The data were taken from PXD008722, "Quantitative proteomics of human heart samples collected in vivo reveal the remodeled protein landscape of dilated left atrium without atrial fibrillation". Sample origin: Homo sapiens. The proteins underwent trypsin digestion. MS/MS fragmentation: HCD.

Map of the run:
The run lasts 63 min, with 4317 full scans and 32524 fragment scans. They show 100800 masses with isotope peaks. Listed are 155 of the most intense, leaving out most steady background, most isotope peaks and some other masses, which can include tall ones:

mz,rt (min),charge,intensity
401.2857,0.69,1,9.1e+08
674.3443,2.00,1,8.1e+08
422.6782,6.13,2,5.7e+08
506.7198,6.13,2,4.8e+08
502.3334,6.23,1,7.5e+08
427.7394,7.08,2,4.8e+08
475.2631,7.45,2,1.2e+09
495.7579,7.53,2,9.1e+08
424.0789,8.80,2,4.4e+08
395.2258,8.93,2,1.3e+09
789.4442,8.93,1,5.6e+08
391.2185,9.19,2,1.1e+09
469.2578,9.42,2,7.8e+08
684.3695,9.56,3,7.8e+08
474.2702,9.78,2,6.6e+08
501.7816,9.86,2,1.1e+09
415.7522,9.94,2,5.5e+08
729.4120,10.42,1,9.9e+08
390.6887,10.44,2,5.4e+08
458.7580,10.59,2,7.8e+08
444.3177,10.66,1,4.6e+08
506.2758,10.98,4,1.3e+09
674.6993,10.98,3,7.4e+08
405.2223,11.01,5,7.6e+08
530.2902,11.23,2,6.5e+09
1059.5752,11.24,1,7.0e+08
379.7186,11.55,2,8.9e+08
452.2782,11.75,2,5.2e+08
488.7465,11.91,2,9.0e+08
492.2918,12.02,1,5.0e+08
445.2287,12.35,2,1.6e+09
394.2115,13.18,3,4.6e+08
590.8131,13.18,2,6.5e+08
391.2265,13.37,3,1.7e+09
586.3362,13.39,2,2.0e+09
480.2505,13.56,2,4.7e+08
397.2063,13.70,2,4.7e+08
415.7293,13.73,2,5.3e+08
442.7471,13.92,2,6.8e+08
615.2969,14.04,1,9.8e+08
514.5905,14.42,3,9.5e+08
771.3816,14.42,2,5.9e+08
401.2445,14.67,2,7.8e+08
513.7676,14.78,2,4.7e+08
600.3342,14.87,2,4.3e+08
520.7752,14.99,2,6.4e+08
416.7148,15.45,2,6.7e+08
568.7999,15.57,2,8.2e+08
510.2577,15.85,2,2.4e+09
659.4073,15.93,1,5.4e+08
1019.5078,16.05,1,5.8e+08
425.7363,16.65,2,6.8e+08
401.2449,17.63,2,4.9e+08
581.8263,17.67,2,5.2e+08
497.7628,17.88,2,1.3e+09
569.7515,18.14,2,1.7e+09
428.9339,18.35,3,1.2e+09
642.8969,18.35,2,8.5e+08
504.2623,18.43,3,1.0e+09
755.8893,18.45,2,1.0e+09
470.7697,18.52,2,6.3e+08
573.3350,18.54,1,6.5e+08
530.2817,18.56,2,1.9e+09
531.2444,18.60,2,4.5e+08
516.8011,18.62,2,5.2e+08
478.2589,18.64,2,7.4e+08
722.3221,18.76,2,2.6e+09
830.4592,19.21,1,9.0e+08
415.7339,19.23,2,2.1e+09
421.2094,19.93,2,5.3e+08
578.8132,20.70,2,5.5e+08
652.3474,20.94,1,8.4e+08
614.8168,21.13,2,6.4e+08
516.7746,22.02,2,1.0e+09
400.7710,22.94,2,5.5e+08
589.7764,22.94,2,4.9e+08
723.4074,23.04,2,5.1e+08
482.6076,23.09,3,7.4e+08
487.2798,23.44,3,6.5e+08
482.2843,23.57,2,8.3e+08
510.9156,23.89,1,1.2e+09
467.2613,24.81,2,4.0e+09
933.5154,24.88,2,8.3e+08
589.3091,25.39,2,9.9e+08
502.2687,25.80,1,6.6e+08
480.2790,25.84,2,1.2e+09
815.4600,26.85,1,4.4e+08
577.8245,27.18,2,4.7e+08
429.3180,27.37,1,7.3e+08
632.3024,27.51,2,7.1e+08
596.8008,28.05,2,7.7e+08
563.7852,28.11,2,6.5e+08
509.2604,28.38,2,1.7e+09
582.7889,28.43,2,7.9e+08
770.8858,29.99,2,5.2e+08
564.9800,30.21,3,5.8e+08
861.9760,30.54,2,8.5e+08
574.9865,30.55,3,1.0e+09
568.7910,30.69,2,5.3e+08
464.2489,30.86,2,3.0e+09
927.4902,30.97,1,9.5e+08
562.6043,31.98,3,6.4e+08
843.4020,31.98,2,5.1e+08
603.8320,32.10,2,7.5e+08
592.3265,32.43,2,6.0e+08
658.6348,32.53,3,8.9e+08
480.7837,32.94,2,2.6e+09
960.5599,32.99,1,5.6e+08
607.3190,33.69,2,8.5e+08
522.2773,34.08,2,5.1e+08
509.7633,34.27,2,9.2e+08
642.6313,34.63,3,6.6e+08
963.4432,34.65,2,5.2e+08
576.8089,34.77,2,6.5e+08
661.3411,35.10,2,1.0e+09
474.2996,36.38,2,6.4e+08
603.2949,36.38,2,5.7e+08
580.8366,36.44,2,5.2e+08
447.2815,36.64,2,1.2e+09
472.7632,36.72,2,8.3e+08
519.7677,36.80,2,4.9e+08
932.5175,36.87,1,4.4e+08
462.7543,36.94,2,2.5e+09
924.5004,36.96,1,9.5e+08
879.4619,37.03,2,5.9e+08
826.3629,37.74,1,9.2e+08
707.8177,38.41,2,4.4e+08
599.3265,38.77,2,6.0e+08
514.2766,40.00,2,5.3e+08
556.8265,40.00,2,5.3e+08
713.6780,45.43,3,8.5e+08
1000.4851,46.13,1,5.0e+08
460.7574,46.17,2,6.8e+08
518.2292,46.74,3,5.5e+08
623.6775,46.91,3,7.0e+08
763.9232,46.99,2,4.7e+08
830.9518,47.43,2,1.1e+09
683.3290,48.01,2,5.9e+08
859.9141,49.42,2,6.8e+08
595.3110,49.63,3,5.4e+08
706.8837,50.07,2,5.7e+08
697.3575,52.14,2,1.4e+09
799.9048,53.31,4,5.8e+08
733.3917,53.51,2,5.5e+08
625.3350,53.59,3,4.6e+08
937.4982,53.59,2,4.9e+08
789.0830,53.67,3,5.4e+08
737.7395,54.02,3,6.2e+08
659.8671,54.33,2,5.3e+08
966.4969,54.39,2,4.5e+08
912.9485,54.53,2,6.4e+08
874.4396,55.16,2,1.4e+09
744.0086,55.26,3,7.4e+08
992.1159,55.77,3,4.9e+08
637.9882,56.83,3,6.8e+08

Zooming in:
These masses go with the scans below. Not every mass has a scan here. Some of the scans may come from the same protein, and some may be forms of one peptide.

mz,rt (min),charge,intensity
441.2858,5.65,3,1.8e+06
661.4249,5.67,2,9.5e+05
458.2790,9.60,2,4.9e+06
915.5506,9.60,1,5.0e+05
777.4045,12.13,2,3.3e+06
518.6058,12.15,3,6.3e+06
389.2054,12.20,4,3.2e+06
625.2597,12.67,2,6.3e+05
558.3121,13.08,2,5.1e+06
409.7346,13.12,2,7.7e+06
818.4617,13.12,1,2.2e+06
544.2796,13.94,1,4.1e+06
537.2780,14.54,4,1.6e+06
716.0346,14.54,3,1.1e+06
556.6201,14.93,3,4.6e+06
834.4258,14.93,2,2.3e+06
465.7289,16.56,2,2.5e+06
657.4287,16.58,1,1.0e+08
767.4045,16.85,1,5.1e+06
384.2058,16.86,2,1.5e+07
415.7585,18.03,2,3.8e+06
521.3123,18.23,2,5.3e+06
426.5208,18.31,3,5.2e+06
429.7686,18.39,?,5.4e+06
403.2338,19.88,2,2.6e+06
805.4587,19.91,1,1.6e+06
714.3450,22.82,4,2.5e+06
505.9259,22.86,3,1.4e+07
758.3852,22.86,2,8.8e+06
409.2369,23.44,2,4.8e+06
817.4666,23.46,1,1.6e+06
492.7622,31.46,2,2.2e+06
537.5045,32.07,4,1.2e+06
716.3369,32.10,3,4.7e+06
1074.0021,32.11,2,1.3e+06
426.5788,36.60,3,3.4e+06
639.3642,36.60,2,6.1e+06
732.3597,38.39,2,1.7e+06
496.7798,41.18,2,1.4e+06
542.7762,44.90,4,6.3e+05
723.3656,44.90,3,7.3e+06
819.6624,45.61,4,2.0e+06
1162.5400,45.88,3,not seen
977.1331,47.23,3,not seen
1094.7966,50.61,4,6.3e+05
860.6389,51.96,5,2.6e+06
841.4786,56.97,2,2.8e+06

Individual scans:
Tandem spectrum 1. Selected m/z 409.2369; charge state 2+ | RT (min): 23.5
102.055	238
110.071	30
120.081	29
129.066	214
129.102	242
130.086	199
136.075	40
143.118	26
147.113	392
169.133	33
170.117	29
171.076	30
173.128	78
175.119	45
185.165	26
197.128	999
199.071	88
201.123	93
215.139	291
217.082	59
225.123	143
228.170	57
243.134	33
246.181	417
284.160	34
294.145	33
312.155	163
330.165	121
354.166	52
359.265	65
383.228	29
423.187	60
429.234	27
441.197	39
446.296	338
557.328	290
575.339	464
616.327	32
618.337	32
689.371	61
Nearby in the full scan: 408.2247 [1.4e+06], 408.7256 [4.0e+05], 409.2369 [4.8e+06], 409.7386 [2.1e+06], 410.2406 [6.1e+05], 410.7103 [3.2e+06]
Annotated peaks:
102.055 a1
129.102 y1-H2O
130.086 y1-NH3
147.113 y1
173.128 int SI-CO
199.071 int ES-H2O
201.123 int SI
215.139 a2
217.082 int ES
225.123 b2-H2O
228.170 y2-H2O
243.134 b2
246.181 y2
312.155 int IES-H2O
330.165 int IES
354.166 b3-H2O
359.265 y3
429.234 int ESIV
441.197 b4-H2O
446.296 y4
557.328 y5-H2O
575.339 y5
Top candidate: EIESIVK (0.99)

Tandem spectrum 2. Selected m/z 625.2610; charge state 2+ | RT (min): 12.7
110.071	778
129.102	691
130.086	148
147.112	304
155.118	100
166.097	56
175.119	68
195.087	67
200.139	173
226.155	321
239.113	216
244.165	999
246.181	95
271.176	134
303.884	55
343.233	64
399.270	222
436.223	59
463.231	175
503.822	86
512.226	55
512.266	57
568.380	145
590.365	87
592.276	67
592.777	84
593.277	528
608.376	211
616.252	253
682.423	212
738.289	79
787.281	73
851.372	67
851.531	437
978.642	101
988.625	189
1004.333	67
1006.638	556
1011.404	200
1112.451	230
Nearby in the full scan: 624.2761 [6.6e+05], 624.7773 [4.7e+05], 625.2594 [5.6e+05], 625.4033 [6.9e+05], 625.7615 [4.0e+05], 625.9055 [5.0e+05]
Annotated peaks:
110.071 imm(H)
129.102 y1-H2O
130.086 y1-NH3
147.112 y1
239.113 b2
246.181 y2
463.231 y4
512.226 b4
616.252 precursor-H2O++
738.289 y6
787.281 b6
851.372 y7
1004.333 b8
1011.404 y8
1112.451 y9
Top candidate: HTC[Carbamidomethyl]LC[Carbamidomethyl]DGC[Carbamidomethyl]VK (0.99)

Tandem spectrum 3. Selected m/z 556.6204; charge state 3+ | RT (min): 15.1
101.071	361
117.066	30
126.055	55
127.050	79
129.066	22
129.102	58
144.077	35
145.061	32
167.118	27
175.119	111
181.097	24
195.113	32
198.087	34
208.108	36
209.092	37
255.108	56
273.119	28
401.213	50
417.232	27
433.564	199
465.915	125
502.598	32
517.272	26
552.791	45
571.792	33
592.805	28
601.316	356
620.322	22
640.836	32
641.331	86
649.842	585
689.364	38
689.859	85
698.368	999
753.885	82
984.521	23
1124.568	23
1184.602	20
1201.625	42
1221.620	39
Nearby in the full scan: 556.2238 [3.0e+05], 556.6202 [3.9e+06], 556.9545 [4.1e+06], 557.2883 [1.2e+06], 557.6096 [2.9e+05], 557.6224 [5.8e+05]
Annotated peaks:
101.071 imm(Q)
117.066 a2
127.050 b2-H2O
145.061 b2
167.118 int PP-CO
175.119 y1
195.113 int PP
255.108 b3-H2O
273.119 b3
417.232 y7++
465.915 y13+++
517.272 y9++
552.791 y10++
592.805 y11-NH3++
601.316 y11++
640.836 y12-H2O++
641.331 y12-NH3++
649.842 y12++
689.364 y13-H2O++
689.859 y13-NH3++
698.368 y13++
753.885 y14-NH3++
1184.602 y11-NH3
1201.625 y11
Top candidate: GSQPPPAAESQSSLRR (0.99)

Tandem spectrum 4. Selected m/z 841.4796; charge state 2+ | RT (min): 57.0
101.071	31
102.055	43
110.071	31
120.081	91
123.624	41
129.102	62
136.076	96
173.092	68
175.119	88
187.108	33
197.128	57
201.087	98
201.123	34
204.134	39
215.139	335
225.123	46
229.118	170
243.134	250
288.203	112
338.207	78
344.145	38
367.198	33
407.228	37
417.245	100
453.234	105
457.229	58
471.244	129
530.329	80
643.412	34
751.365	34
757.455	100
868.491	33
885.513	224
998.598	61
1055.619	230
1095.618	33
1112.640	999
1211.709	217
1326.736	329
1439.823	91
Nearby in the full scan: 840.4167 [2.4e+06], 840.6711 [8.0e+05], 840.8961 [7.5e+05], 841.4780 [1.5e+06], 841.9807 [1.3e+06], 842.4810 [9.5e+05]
Annotated peaks:
101.071 imm(Q)
102.055 a1
175.119 y1
201.123 int ID-CO
215.139 a2
225.123 b2-H2O
229.118 int ID
243.134 b2
288.203 y2
338.207 b3-H2O
417.245 y3
453.234 b4-H2O
471.244 b4
530.329 y4
643.412 y5
757.455 y6
868.491 y7-NH3
885.513 y7
998.598 y8
1055.619 y9
1095.618 y10-NH3
1112.640 y10
1211.709 y11
1326.736 y12
1439.823 y13
Top candidate: EIIDVGGIQNLIELR (0.99)

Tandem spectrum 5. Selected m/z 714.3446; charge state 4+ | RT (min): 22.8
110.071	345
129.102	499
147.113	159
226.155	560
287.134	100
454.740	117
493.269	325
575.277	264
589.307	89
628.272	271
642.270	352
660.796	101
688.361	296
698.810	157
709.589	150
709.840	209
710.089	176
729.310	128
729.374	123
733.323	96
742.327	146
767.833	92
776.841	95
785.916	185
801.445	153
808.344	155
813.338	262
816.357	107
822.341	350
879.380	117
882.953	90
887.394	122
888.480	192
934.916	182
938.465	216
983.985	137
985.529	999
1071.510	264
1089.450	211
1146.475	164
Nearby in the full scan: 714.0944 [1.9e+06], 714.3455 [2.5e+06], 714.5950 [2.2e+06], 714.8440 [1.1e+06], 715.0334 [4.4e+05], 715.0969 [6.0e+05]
Annotated peaks:
110.071 imm(H)
129.102 y1-H2O
147.113 y1
226.155 int PK
493.269 y10++
575.277 y6
642.270 b13++
688.361 y7
698.810 b14++
709.589 precursor-H2O++++
709.840 precursor-NH3++++
710.089 precursor-NH3++++ M+1
729.374 y14++
733.323 b15-H2O++
742.327 b15++
785.916 y15++
801.445 y8
813.338 b16-H2O++
816.357 b8
822.341 b16++
882.953 y17++
887.394 b9
888.480 y9
934.916 b18++
983.985 y19++
985.529 y10
1089.450 b11
1146.475 b12
Top candidate: SRNQGGESASDGHISC[Carbamidomethyl]PKPSIIGNAGEK with an M+1 precursor (0.99)

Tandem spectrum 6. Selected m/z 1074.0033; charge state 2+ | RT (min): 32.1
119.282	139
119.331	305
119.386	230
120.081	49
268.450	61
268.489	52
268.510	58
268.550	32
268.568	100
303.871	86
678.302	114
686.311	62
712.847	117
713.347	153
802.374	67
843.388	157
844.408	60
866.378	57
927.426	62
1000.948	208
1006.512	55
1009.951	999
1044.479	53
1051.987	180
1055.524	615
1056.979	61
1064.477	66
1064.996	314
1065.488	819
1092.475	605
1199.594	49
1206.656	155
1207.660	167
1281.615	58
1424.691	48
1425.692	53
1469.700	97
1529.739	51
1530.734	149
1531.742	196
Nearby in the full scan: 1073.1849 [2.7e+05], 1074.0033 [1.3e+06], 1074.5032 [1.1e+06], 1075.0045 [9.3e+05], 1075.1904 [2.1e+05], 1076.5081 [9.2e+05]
Annotated peaks:
120.081 imm(F)
678.302 b5
712.847 b12-H2O++
713.347 b12-H2O++ M+1
802.374 y6
843.388 b14++
866.378 b7
927.426 b15-H2O++
1000.948 b16++
1055.524 y8
1064.477 a9
1064.996 precursor-H2O++
1065.488 precursor-NH3++
1092.475 b9
1281.615 y10
1469.700 y12
Top candidate: RNFMESTPEPRPNEWEK (0.90)

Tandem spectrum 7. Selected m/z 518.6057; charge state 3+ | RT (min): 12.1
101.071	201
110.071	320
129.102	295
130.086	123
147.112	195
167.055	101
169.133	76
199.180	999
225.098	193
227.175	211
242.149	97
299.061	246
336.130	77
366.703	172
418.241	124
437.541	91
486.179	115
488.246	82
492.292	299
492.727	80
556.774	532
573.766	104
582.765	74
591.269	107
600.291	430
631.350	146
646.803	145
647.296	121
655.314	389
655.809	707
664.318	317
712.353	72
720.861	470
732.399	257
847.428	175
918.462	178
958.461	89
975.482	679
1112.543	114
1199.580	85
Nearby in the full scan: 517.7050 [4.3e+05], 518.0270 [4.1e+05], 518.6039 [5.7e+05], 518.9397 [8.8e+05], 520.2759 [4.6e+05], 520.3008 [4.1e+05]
Annotated peaks:
101.071 imm(Q)
110.071 imm(H)
129.102 y1-H2O
130.086 y1-NH3
147.112 y1
199.180 a2
225.098 int SH
227.175 b2
242.149 int LQ
366.703 y6++
418.241 y3
488.246 y9++
556.774 y10++
600.291 y11++
631.350 y5
655.314 y12-H2O++
655.809 y12-NH3++
664.318 y12++
712.353 y13-NH3++
720.861 y13++
732.399 y6
847.428 y7
918.462 y8
958.461 y9-NH3
975.482 y9
1112.543 y10
1199.580 y11
Top candidate: LLQSHGADTNVRDK (0.99)

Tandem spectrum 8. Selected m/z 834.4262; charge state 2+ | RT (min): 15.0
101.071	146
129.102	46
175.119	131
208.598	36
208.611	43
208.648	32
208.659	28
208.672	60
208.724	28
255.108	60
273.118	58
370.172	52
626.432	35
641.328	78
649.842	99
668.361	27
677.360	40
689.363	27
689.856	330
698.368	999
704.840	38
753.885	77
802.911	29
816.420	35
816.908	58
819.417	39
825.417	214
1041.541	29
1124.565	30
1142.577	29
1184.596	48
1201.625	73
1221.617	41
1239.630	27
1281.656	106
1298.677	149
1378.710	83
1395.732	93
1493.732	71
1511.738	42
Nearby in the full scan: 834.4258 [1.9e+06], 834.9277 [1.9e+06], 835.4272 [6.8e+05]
The same neutral mass as scan 3, at another charge and at about the same time. The peaks in common include that scan's b3, y1, y11, y12++ and y13++.
Annotated peaks:
101.071 imm(Q)
175.119 y1
255.108 b3-H2O
273.118 b3
370.172 b4
641.328 y12-NH3++
649.842 y12++
689.363 y13-H2O++
689.856 y13-NH3++
698.368 y13++
753.885 y14-NH3++
825.417 precursor-H2O++
1184.596 y11-NH3
1201.625 y11
1281.656 y12-NH3
1298.677 y12
1378.710 y13-NH3
1395.732 y13
1493.732 b15
Top candidate: GSQPPPAAESQSSLRR (0.90)

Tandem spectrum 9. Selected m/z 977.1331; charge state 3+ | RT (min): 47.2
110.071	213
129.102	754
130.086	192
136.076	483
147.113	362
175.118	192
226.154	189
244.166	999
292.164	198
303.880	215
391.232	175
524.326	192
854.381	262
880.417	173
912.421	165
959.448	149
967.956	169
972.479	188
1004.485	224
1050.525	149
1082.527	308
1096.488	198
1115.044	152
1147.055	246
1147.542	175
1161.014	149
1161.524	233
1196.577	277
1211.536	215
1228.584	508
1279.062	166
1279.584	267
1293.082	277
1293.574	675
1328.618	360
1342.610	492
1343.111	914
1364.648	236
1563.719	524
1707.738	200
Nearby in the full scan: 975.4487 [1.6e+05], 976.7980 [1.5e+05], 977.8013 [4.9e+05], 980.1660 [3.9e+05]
Annotated peaks:
110.071 imm(H)
136.076 imm(Y)
175.118 y1
524.326 y4
912.421 y16++
972.479 y18-CH4SO++
1004.485 y18++
1050.525 y20-CH4SO++
1082.527 y20++
1115.044 y21-CH4SO++
1147.055 y21++
1161.524 y10-NH3
1196.577 y22-CH4SO++
1228.584 y22++
Top candidate: TTDGVYEGVAIGGDRYPGSTFM[Oxidation]DHVLR (0.20); or TTDGVYEGVAIGGDRYP[Oxidation]GSTFMDHVLR (0.15); or none of these (0.65)
The peaks do not settle the modification site.

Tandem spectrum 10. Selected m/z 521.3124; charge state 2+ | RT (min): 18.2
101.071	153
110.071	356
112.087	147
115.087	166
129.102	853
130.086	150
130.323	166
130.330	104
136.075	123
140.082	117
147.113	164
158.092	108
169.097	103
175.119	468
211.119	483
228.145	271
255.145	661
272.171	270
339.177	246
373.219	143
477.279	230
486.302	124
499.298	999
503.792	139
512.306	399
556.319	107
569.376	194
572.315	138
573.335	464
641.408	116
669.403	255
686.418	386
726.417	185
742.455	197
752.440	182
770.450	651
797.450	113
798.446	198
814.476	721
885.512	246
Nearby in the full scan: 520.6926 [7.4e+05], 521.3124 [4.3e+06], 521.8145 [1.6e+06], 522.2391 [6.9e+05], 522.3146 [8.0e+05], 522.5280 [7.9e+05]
Annotated peaks:
101.071 imm(Q)
112.087 imm(R-NH3)
158.092 y1-NH3
175.119 y1
211.119 b2-NH3
228.145 b2
255.145 y2-NH3
272.171 y2
339.177 b3-NH3
373.219 y3
477.279 y8-NH3++
486.302 y4
512.306 precursor-H2O++
556.319 b5
573.335 y5
641.408 a6
669.403 b6
686.418 y6
742.455 a7
752.440 b7-H2O
770.450 b7
797.450 y7-NH3
814.476 y7
Top candidate: ARQLSLTPR (0.99)

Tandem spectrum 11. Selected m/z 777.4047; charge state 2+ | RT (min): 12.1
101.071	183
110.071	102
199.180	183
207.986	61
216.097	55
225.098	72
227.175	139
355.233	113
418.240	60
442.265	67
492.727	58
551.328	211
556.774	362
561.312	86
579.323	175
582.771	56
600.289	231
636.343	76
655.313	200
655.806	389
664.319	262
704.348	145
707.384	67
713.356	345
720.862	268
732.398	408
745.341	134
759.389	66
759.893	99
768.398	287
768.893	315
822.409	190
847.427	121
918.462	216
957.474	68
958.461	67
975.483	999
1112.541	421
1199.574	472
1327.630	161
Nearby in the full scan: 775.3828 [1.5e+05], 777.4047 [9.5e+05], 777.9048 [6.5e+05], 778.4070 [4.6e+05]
The same neutral mass as scan 7, in a different charge state and at about the same time. Shared peaks include scan 7's y8, y9, y10, y10++, y11, y11++, y12++ and y13++.
Annotated peaks:
101.071 imm(Q)
110.071 imm(H)
199.180 a2
216.097 int QS
225.098 int SH
227.175 b2
355.233 b3
418.240 y3
442.265 b4
551.328 a5
556.774 y10++
561.312 b5-H2O
579.323 b5
600.289 y11++
636.343 b6
655.313 y12-H2O++
655.806 y12-NH3++
664.319 y12++
704.348 b13++
707.384 b7
720.862 y13++
732.398 y6
768.398 precursor-H2O++
768.893 precursor-NH3++
822.409 b8
847.427 y7
918.462 y8
957.474 y9-H2O
958.461 y9-NH3
975.483 y9
1112.541 y10
1199.574 y11
1327.630 y12
Top candidate: LLQSHGADTNVRDK (0.99)

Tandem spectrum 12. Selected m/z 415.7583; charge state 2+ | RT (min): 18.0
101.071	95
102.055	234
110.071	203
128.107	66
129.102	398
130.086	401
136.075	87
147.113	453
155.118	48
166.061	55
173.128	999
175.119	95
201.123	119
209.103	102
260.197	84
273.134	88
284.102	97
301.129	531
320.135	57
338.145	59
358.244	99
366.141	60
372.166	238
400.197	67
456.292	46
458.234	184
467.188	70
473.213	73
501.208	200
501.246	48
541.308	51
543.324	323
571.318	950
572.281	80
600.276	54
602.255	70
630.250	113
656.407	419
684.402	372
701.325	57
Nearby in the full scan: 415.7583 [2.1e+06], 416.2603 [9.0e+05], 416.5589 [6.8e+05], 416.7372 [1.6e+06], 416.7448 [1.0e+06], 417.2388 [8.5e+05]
Annotated peaks:
129.102 y1-H2O
130.086 y1-NH3
147.113 y1
260.197 y2
358.244 y6++
456.292 int RVSL
458.234 b4
543.324 a5
571.318 b5
656.407 a6
684.402 b6
Top candidate: DRVSLIK (0.90)

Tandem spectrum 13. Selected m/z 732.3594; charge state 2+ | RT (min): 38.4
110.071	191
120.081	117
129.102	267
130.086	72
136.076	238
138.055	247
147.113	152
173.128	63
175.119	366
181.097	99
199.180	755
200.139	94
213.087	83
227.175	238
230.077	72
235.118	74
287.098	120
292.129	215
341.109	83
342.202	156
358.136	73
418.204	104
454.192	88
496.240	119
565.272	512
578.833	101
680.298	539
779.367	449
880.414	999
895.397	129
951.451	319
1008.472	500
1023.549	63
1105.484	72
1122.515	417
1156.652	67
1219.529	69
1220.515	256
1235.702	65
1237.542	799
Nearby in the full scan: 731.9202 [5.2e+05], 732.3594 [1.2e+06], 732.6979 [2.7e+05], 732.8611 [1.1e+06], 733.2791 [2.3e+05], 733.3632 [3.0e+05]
Annotated peaks:
120.081 imm(F)
175.119 y1
199.180 a2
227.175 b2
230.077 int DN
287.098 int DNG
342.202 b3
358.136 int DNGA
418.204 y3
496.240 b5-NH3
565.272 y4
680.298 y5
779.367 y6
880.414 y7
951.451 y8
1008.472 y9
1105.484 y10-NH3
1122.515 y10
1219.529 y11-H2O
1220.515 y11-NH3
1237.542 y11
Top candidate: LLDNGATVDFQDR (0.99)

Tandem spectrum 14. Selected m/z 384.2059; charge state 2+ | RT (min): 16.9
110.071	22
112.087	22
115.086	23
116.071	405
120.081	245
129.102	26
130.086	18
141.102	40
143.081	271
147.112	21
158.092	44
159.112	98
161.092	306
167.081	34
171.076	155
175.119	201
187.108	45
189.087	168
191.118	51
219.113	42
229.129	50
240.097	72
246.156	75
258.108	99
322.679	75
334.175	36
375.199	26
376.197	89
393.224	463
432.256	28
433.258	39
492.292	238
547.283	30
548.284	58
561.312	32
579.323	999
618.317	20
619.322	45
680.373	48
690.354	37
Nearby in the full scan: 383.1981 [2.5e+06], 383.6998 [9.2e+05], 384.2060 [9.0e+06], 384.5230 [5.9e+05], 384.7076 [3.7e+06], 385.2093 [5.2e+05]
Annotated peaks:
112.087 imm(R-NH3)
120.081 imm(F)
158.092 y1-NH3
159.112 int SV-CO
161.092 a2
171.076 b2-H2O
175.119 y1
187.108 int SV
189.087 b2
191.118 int FA-CO
219.113 int FA
229.129 y2-NH3
246.156 y2
258.108 b3-H2O
334.175 int SVF
375.199 precursor-H2O++
376.197 y3-NH3
393.224 y3
492.292 y4
561.312 y5-H2O
579.323 y5
680.373 y6
Top candidate: STSVFAR (0.99)

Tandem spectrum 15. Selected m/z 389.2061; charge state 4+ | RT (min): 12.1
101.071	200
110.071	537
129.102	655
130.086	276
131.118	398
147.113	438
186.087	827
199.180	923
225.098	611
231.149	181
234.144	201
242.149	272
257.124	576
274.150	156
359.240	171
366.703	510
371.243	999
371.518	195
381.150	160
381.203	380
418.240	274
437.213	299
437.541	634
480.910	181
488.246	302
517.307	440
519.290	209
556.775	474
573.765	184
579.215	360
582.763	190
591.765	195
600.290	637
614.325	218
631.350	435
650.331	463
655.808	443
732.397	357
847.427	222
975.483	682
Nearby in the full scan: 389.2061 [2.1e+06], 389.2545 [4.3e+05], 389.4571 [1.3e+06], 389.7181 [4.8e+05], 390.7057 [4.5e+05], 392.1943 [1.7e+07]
Same neutral mass as scan 7, at another charge and at about the same time. Recurring here: scan 7's y5, y6, y6++, y7, y9, y9++, y10++ and y11++.
Annotated peaks:
101.071 imm(Q)
110.071 imm(H)
129.102 y1-H2O
130.086 y1-NH3
147.113 y1
199.180 a2
225.098 int SH
242.149 int LQ
366.703 y6++
371.518 y10+++
381.150 int HGAD
418.240 y3
480.910 y13+++
488.246 y9++
517.307 y4
556.775 y10++
600.290 y11++
614.325 y5-NH3
631.350 y5
655.808 y12-NH3++
732.397 y6
847.427 y7
975.483 y9
Top candidate: LLQSHGADTNVRDK (0.99)

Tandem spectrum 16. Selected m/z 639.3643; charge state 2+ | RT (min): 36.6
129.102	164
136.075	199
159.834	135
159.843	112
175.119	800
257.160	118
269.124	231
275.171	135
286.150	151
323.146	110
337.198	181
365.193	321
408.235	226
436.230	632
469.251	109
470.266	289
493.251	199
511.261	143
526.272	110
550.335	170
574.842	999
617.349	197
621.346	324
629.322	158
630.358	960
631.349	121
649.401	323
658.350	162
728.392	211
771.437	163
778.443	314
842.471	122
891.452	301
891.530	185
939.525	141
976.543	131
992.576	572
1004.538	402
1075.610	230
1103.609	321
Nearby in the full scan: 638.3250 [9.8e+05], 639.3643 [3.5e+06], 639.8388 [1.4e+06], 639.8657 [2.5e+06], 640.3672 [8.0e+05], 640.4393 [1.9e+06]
Annotated peaks:
136.075 imm(Y)
175.119 y1
257.160 y2-NH3
269.124 b2-NH3
286.150 b2
550.335 y4
574.842 y9++
629.322 b5
630.358 precursor-H2O++
649.401 y5
728.392 b6
778.443 y6
891.452 b7
891.530 y7
976.543 a8
992.576 y8
1004.538 b8
1075.610 a9
1103.609 b9
Top candidate: ERTLEVYLVR (0.99)

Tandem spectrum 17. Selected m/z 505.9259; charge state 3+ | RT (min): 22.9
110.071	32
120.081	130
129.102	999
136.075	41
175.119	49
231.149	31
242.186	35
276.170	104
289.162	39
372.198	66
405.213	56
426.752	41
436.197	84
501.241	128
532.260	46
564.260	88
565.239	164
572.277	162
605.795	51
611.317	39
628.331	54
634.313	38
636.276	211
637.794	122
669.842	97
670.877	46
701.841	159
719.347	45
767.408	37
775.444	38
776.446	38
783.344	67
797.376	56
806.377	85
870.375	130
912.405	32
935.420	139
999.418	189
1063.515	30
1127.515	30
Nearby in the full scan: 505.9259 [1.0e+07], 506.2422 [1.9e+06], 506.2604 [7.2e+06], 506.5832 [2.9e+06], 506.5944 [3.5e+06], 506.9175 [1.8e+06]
Annotated peaks:
120.081 imm(F)
175.119 y1
242.186 b2
289.162 y2
372.198 y3-CH4SO
405.213 int FKE
436.197 y3
501.241 y4-CH4SO
532.260 y9-CH4SO++
564.260 y9++
565.239 y4
572.277 y5-CH4SO
605.795 b10-NH3++
636.276 y5
637.794 y10++
669.842 y11-CH4SO++
701.841 y11++
719.347 y6-CH4SO
783.344 y6
806.377 y7-CH4SO
870.375 y7
935.420 y8-CH4SO
999.418 y8
1063.515 y9-CH4SO
1127.515 y9
Top candidate: IKFKESFAEM[Oxidation]NR (0.99)

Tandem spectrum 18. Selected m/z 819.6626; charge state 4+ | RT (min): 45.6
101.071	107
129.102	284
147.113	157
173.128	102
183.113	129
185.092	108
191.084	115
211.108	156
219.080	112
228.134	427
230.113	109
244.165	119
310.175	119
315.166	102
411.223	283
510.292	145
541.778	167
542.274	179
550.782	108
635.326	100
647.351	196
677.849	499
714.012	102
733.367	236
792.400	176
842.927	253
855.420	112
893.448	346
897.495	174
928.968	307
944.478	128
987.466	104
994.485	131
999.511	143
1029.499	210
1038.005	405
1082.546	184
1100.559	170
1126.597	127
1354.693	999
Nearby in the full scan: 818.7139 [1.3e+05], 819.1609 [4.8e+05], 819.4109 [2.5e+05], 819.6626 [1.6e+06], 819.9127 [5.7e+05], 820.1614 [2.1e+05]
Annotated peaks:
101.071 imm(Q)
129.102 y1-H2O
147.113 y1
191.084 int SM-CO
211.108 b2-NH3
219.080 int SM
228.134 b2
230.113 int QT
310.175 y2
315.166 b3
411.223 y3
510.292 y4
541.778 b10-H2O++
542.274 b10-NH3++
550.782 b10++
635.326 b12-NH3++
647.351 y5
677.849 y11++
733.367 y12-NH3++
792.400 y13++
842.927 y14++
893.448 y15++
897.495 y7
928.968 y16++
994.485 y17++
999.511 b9
1029.499 y18-NH3++
1038.005 y18++
1082.546 b10-H2O
1100.559 b10
1126.597 y9
1354.693 y11
Top candidate: LNSEGKLEQTVSMATTTQPMTQHLHVTYK with an M+2 precursor (0.99)

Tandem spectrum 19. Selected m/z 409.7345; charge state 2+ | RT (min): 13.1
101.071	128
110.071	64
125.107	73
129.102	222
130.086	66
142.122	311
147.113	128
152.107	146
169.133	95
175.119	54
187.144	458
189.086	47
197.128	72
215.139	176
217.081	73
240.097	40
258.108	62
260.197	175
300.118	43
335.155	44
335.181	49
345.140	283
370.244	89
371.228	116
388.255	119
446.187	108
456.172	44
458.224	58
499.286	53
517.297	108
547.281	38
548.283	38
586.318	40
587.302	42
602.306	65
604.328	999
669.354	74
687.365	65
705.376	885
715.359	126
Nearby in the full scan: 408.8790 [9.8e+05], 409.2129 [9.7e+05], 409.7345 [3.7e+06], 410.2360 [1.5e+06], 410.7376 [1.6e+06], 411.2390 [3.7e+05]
Annotated peaks:
101.071 imm(Q)
129.102 y1-H2O
130.086 y1-NH3
147.113 y1
187.144 a2
189.086 int TS
197.128 b2-H2O
215.139 b2
217.081 int SE
240.097 int EQ-H2O
258.108 int EQ
260.197 y2
345.140 int SEQ
370.244 y3-H2O
371.228 y3-NH3
388.255 y3
446.187 int TSEQ
458.224 int SEQL
499.286 y4-H2O
517.297 y4
586.318 y5-H2O
587.302 y5-NH3
604.328 y5
687.365 y6-H2O
705.376 y6
Top candidate: LTSEQLK (0.99)

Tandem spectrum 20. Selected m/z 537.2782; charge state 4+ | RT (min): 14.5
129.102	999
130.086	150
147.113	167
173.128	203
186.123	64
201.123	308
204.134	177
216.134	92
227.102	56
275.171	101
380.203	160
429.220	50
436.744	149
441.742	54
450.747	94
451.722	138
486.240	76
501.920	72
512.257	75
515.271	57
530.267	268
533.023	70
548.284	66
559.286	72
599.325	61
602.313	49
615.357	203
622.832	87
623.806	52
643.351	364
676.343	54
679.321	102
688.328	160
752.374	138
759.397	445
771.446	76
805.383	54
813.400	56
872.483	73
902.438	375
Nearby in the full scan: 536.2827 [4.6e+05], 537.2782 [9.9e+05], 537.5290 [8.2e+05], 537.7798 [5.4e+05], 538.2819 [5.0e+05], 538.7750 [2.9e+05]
Annotated peaks:
129.102 y1-H2O
130.086 y1-NH3
147.113 y1
186.123 y2-H2O
204.134 y2
216.134 int SK
227.102 int PE
275.171 y3
429.220 b4
441.742 b8-H2O++
450.747 b8++
451.722 y8++
501.920 y13+++
512.257 b5-H2O
515.271 b9++
530.267 b5
533.023 precursor-NH3++++
548.284 y5
559.286 y10++
615.357 a6
622.832 b11++
623.806 y11++
643.351 b6
676.343 y6
679.321 y12-H2O++
688.328 y12++
752.374 y13++
771.446 b7
805.383 y7
902.438 y8
Top candidate: GRNTTIKEESKPEQC[Carbamidomethyl]LAGK (0.99)

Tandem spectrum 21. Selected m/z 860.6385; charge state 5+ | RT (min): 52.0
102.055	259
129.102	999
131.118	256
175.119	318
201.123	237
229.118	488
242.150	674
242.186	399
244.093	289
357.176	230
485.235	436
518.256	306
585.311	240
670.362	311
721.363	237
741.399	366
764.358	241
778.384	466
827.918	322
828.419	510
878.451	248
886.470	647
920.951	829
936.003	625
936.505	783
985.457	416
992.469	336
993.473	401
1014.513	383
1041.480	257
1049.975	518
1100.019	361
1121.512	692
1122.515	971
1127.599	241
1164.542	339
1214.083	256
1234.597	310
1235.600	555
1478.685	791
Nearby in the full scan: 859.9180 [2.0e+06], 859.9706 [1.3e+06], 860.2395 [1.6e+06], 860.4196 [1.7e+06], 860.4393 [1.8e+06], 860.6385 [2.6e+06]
Annotated peaks:
102.055 imm(E)
175.119 y1
242.186 b2
670.362 y6
721.363 y13++
741.399 y7
778.384 y14++
827.918 y15++
828.419 y15++ M+1
886.470 b17++
920.951 y17++
936.003 b18++
936.505 b18++ M+1
1014.513 y9
1041.480 y19-NH3++
1127.599 y10
Top candidate: LKPDTNKVAFVSAQNTGVVEVEEGEVNGQELC[Carbamidomethyl]IASHSIAR with an M+3 precursor (0.90)

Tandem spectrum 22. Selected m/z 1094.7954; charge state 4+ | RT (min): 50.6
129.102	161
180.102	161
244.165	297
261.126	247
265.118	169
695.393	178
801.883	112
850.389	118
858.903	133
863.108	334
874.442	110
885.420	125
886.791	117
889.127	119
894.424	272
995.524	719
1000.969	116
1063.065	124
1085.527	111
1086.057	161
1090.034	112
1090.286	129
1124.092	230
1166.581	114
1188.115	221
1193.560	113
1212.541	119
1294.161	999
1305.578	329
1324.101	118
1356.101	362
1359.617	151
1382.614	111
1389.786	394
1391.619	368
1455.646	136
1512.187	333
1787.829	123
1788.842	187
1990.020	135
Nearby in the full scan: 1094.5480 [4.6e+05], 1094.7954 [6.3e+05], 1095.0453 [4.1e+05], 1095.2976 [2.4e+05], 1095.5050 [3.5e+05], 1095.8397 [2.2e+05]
Annotated peaks:
129.102 y1-H2O
244.165 y2
265.118 a2
695.393 y12++
801.883 b14++
850.389 b7
858.903 b15++
863.108 y24+++
885.420 b16-H2O++
886.791 y25+++
894.424 b16++
995.524 y17++
1090.034 precursor-NH3++++
1090.286 precursor-NH3++++ M+1
1124.092 y20++
1188.115 y22++
1294.161 y24++
1389.786 y12
1787.829 b16
1788.842 b16 M+1
1990.020 y17
Top candidate: EYTDLEVSHKSEIANAPDGAGSLPC[Carbamidomethyl]TELPHDLSLKNIQPK with an M+2 precursor (0.60); or none of these (0.40)

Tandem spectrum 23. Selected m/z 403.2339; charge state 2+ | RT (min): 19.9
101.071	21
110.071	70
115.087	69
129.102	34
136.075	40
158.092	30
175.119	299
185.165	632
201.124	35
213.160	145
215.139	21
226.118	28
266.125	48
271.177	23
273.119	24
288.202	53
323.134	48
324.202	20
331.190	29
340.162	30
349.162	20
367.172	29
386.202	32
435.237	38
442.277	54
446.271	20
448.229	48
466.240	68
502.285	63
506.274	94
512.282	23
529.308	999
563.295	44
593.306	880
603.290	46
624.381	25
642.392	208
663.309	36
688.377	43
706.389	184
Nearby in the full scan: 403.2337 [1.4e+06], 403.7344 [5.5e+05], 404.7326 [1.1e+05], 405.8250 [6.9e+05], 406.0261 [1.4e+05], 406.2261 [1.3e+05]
Annotated peaks:
158.092 y1-NH3
175.119 y1
185.165 a2
201.124 int LS
213.160 b2
271.177 y2-NH3
288.202 y2
435.237 y3
442.277 y4-CH4SO
506.274 y4
529.308 y5-CH4SO
593.306 y5
642.392 y6-CH4SO
688.377 y6-H2O
706.389 y6
Top candidate: VLSAM[Oxidation]IR (0.99)

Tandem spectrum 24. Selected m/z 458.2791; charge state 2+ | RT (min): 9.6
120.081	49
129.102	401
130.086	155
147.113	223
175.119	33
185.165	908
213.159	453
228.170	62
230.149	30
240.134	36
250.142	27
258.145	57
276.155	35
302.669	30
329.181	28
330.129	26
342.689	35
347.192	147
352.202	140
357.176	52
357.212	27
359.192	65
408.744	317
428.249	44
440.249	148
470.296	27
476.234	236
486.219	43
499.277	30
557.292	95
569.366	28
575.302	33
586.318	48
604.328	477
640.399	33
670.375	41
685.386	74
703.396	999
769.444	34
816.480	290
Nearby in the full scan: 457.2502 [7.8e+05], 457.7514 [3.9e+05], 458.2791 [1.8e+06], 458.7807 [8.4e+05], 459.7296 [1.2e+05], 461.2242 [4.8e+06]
Annotated peaks:
129.102 y1-H2O
130.086 y1-NH3
147.113 y1
185.165 a2
213.159 b2
228.170 int VK
258.145 y2-H2O
276.155 y2
302.669 y5++
329.181 y3-H2O
330.129 int EAE
347.192 y3
352.202 y6++
357.212 int VKE
408.744 y7++
428.249 int VKEA
470.296 int LVKE
476.234 y4
569.366 b5
586.318 y5-H2O
604.328 y5
640.399 b6
685.386 y6-H2O
703.396 y6
769.444 b7
816.480 y7
Top candidate: VLVKEAEK (0.99)

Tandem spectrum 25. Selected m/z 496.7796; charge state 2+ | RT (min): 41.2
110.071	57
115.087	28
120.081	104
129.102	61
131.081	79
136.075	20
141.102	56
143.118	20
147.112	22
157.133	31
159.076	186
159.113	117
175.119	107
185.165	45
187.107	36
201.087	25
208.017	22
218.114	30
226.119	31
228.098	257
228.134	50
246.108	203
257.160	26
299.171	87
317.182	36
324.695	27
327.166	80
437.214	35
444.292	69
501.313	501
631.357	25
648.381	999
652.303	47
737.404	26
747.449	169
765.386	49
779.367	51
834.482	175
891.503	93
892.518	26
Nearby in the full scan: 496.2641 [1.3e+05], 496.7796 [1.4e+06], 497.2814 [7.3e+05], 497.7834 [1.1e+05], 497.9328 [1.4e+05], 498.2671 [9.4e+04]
Annotated peaks:
120.081 imm(F)
131.081 a2
159.076 b2
159.113 int SV-CO
175.119 y1
187.107 int SV
218.114 a3
228.098 b3-H2O
228.134 int GGL
246.108 b3
257.160 y2-NH3
324.695 y6++
327.166 b4-H2O
444.292 y4
501.313 y5
631.357 y6-NH3
648.381 y6
747.449 y7
834.482 y8
891.503 y9
Top candidate: TGSVFGGLVR (0.99)

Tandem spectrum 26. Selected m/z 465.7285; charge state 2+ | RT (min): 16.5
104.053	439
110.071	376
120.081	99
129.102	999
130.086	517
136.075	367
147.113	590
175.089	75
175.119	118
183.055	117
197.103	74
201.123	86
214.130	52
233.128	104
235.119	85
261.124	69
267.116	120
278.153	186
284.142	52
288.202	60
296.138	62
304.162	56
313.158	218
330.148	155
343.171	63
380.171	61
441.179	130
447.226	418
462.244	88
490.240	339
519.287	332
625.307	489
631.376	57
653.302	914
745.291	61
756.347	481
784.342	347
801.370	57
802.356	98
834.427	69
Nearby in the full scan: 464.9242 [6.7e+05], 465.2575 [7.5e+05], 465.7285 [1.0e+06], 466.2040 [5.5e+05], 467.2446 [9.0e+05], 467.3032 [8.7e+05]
Annotated peaks:
104.053 imm(M)
120.081 imm(F)
129.102 y1-H2O
130.086 y1-NH3
136.075 imm(Y)
147.113 y1
197.103 b2-NH3
214.130 b2
261.124 y2-NH3
278.153 y2
343.171 b3
462.244 a4
490.240 b4
625.307 a5
653.302 b5
756.347 a6
784.342 b6
Top candidate: GREFYMK (0.99)

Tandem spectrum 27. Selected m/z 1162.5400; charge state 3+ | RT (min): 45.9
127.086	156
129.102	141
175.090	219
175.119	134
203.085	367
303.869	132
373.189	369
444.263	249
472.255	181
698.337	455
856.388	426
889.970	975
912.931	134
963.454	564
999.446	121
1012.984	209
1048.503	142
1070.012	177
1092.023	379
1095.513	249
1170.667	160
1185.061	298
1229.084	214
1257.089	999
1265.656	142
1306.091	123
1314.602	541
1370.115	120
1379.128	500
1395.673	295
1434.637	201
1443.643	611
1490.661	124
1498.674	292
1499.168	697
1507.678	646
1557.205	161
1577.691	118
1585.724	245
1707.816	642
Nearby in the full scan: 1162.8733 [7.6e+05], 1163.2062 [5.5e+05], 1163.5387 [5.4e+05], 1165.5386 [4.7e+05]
Annotated peaks:
175.090 a2
175.119 y1
203.085 b2
373.189 b4
444.263 a5
472.255 b5
698.337 y11++
856.388 y14++
912.931 y15++
963.454 y16++
1012.984 y17++
1048.503 y18++
1092.023 y19++
1185.061 y20++
1257.089 y22++
1306.091 y23-NH3++
1314.602 y23++
1370.115 y24-H2O++
1379.128 y24++
1395.673 y11
1434.637 y25-H2O++
1443.643 y25++
1498.674 y26-H2O++
1499.168 y26-NH3++
1507.678 y26++
1557.205 y27++
1585.724 y28++
Top candidate: AMLGVQEEDGSWSAVTLSNDHNAQNERELER (0.99)

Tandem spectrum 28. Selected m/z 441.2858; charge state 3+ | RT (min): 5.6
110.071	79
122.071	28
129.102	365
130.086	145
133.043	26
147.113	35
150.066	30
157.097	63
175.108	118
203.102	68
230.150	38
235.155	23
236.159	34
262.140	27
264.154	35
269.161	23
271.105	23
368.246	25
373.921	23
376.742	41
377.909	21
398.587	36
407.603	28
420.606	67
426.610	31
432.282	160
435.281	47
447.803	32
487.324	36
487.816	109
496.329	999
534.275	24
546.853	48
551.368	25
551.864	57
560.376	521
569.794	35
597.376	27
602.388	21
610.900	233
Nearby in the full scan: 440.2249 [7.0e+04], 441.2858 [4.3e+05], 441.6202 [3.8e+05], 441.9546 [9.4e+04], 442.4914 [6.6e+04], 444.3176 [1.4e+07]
Annotated peaks:
129.102 y1-H2O
130.086 y1-NH3
147.113 y1
157.097 b3-H2O++
175.108 a2
203.102 b2
230.150 int TK
373.921 y9+++
407.603 y10+++
435.281 precursor-H2O+++
447.803 y7++
487.816 y8-NH3++
496.329 y8++
551.864 y9-NH3++
560.376 y9++
602.388 y10-NH3++
610.900 y10++
Top candidate: TTKPPKRRPLK (0.99)

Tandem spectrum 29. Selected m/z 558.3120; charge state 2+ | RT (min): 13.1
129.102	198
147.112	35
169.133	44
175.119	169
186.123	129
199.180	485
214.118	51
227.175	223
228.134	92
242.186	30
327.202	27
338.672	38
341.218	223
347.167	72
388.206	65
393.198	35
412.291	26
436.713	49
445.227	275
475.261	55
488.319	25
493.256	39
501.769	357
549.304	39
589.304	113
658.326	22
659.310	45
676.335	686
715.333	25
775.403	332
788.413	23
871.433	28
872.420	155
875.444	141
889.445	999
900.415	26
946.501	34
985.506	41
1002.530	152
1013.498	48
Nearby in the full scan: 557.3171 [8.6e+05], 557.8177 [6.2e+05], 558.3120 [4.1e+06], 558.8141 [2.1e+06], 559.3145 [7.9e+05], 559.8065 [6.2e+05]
Annotated peaks:
175.119 y1
186.123 int KG
199.180 a2
214.118 int NV
227.175 b2
228.134 int LN
327.202 int LNV
338.672 y6++
341.218 b3
347.167 y3
388.206 y7++
436.713 y8-NH3++
445.227 y8++
475.261 y4
493.256 y9-NH3++
501.769 y9++
549.304 precursor-H2O++
589.304 y5
658.326 y6-H2O
659.310 y6-NH3
676.335 y6
775.403 y7
871.433 y8-H2O
872.420 y8-NH3
889.445 y8
985.506 y9-NH3
1002.530 y9
Top candidate: ILNVSNKGDR (0.99)

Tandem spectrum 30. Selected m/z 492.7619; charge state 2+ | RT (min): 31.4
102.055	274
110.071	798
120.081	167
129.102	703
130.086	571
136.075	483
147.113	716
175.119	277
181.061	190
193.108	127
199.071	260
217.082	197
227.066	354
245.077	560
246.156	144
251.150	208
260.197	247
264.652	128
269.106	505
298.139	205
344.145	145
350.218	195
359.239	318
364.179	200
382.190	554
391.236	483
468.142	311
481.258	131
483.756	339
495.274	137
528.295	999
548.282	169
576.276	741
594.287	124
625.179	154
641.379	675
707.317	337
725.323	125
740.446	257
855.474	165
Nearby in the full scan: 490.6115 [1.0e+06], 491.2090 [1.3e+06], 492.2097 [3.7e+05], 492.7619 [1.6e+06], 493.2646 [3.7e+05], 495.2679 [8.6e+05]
Annotated peaks:
102.055 a1
110.071 imm(H)
129.102 y1-H2O
130.086 y1-NH3
147.113 y1
217.082 a2
227.066 b2-H2O
245.077 b2
251.150 int IH
260.197 y2
264.652 y4++
269.106 int HM
344.145 b3
350.218 int VIH
382.190 int IHM
391.236 y3
481.258 int VIHM
483.756 precursor-H2O++
495.274 int IHML
528.295 y4
576.276 b5-H2O
594.287 b5
641.379 y5
707.317 b6-H2O
725.323 b6
740.446 y6
855.474 y7
Top candidate: EDVIHMLK (0.99)

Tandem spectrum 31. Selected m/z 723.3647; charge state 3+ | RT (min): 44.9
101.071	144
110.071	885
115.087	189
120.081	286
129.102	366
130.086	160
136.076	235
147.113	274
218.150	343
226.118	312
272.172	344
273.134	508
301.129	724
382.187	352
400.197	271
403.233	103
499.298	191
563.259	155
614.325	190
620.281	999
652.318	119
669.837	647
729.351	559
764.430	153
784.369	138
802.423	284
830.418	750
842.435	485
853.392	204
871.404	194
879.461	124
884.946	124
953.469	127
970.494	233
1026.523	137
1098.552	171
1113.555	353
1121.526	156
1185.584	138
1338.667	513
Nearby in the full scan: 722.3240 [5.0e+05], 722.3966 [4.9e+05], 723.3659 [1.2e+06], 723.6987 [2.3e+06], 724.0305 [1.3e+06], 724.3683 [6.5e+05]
Annotated peaks:
101.071 imm(Q)
110.071 imm(H)
120.081 imm(F)
129.102 y1-H2O
130.086 y1-NH3
136.076 imm(Y)
147.113 y1
218.150 y2
226.118 int PQ
273.134 a2
301.129 b2
382.187 b3-H2O
400.197 b3
563.259 b4
620.281 b5
669.837 y11++
764.430 y6
802.423 a7
830.418 b7
879.461 y7
884.946 y15++
1026.523 y8
1113.555 y9
1338.667 y11
Top candidate: HYVYGPLPQSFDKEW[Trp->Kynurenin]VAK (0.85); or none of these (0.15)

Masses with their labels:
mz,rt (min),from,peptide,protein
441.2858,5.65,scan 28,TTKPPKRRPLK,MRPS31
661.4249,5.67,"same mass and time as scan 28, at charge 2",TTKPPKRRPLK,MRPS31
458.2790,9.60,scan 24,VLVKEAEK,RTN4
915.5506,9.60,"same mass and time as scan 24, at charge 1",VLVKEAEK,RTN4
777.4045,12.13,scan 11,LLQSHGADTNVRDK,ANKRD2
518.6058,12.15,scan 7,LLQSHGADTNVRDK,ANKRD2
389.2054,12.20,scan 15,LLQSHGADTNVRDK,ANKRD2
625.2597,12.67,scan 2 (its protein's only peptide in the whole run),HTC[Carbamidomethyl]LC[Carbamidomethyl]DGC[Carbamidomethyl]VK,CGRRF1 (rests on one peptide)
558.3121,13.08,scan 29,ILNVSNKGDR,WNK1
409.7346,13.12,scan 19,LTSEQLK,LPIN1
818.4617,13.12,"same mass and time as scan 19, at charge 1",LTSEQLK,LPIN1
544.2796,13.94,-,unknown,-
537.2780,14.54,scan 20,GRNTTIKEESKPEQC[Carbamidomethyl]LAGK,LPIN1
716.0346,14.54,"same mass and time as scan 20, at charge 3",GRNTTIKEESKPEQC[Carbamidomethyl]LAGK,LPIN1
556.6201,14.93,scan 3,GSQPPPAAESQSSLRR,EPB41L2
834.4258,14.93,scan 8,GSQPPPAAESQSSLRR,EPB41L2
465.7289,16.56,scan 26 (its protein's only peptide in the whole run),GREFYMK,PARS2 (rests on one peptide)
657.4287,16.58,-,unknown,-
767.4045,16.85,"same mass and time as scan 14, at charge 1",STSVFAR,VWF
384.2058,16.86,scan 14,STSVFAR,VWF
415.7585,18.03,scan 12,DRVSLIK,WNK1
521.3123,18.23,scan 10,ARQLSLTPR,MRPL39
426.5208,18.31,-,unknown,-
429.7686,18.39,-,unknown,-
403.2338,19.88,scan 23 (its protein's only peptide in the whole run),VLSAM[Oxidation]IR,DNPH1 (rests on one peptide)
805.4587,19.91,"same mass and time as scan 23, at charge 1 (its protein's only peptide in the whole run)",VLSAM[Oxidation]IR,DNPH1 (rests on one peptide)
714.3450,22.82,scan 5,SRNQGGESASDGHISC[Carbamidomethyl]PKPSIIGNAGEK with an M+1 precursor,FILIP1
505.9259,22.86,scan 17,IKFKESFAEM[Oxidation]NR,COX4I1
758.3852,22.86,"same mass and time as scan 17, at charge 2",IKFKESFAEM[Oxidation]NR,COX4I1
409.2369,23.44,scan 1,EIESIVK,RTN4 (or a close relative)
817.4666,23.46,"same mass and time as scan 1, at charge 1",EIESIVK,RTN4 (or a close relative)
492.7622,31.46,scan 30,EDVIHMLK,FILIP1
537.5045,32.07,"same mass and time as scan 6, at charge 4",RNFMESTPEPRPNEWEK,EPB41L2
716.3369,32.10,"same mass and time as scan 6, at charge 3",RNFMESTPEPRPNEWEK,EPB41L2
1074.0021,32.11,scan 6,RNFMESTPEPRPNEWEK,EPB41L2
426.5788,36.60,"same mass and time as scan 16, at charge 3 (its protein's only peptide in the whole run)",ERTLEVYLVR,USP15 (rests on one peptide)
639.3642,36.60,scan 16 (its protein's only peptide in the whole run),ERTLEVYLVR,USP15 (rests on one peptide)
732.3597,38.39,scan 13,LLDNGATVDFQDR,ANKRD2
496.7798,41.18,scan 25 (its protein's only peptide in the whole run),TGSVFGGLVR,SLC4A3 (rests on one peptide)
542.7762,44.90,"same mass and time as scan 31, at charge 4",HYVYGPLPQSFDKEW[Trp->Kynurenin]VAK,COX4I1
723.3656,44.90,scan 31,HYVYGPLPQSFDKEW[Trp->Kynurenin]VAK,COX4I1
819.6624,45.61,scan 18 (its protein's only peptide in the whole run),LNSEGKLEQTVSMATTTQPMTQHLHVTYK with an M+2 precursor,THAP4 (rests on one peptide)
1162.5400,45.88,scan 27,AMLGVQEEDGSWSAVTLSNDHNAQNERELER,PDP1
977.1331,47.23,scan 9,TTDGVYEGVAIGGDRYPGSTFM[Oxidation]DHVLR (only a guess),"ACLY, if the peptide is right"
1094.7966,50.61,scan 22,EYTDLEVSHKSEIANAPDGAGSLPC[Carbamidomethyl]TELPHDLSLKNIQPK with an M+2 precursor (uncertain),"RTN4, if the peptide is right"
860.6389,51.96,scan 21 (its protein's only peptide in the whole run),LKPDTNKVAFVSAQNTGVVEVEEGEVNGQELC[Carbamidomethyl]IASHSIAR with an M+3 precursor,THAP4 (rests on one peptide)
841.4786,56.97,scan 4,EIIDVGGIQNLIELR,ANKRD2

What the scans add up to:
- Scans 1 and 24: 2 peptides of Reticulon-4 (RTN4, Q9NQC3). These scans cover residues 963-969 and 972-979 of its 1192 residues. 1 of the peptides could also come from a close relative. Scan 22 may belong here too.
- Scans 3, 6 and 8: 2 peptides of Band 4.1-like protein 2 (EPB41L2, O43491). These scans cover residues 46-61 and 653-669 of its 1005 residues.
- Scans 4, 7, 11, 13 and 15: 3 peptides of Ankyrin repeat domain-containing protein 2 (ANKRD2, Q9GZV1). These scans cover residues 105-119, 200-212 and 232-245 of its 360 residues.
- Scans 5 and 30: 2 peptides of Filamin-A-interacting protein 1 (FILIP1, Q7Z7B0). These scans cover residues 3-30 and 95-102 of its 1213 residues.
- Scans 12 and 29: 2 peptides of Serine/threonine-protein kinase WNK1 (WNK1, Q9H4A3). These scans cover residues 560-566 and 1122-1131 of its 2382 residues.
- Scans 17 and 31: 2 peptides of Cytochrome c oxidase subunit 4 isoform 1, mitochondrial (COX4I1, P13073). These scans cover residues 84-95 and 123-140 of its 169 residues.
- Scans 18 and 21: 2 peptides of Peroxynitrite isomerase THAP4 (THAP4, Q8WY91). These scans cover residues 488-527 and 545-573 of its 577 residues.
- Scans 19 and 20: 2 peptides of Phosphatidate phosphatase LPIN1 (LPIN1, Q14693). These scans cover residues 559-577 and 630-636 of its 890 residues.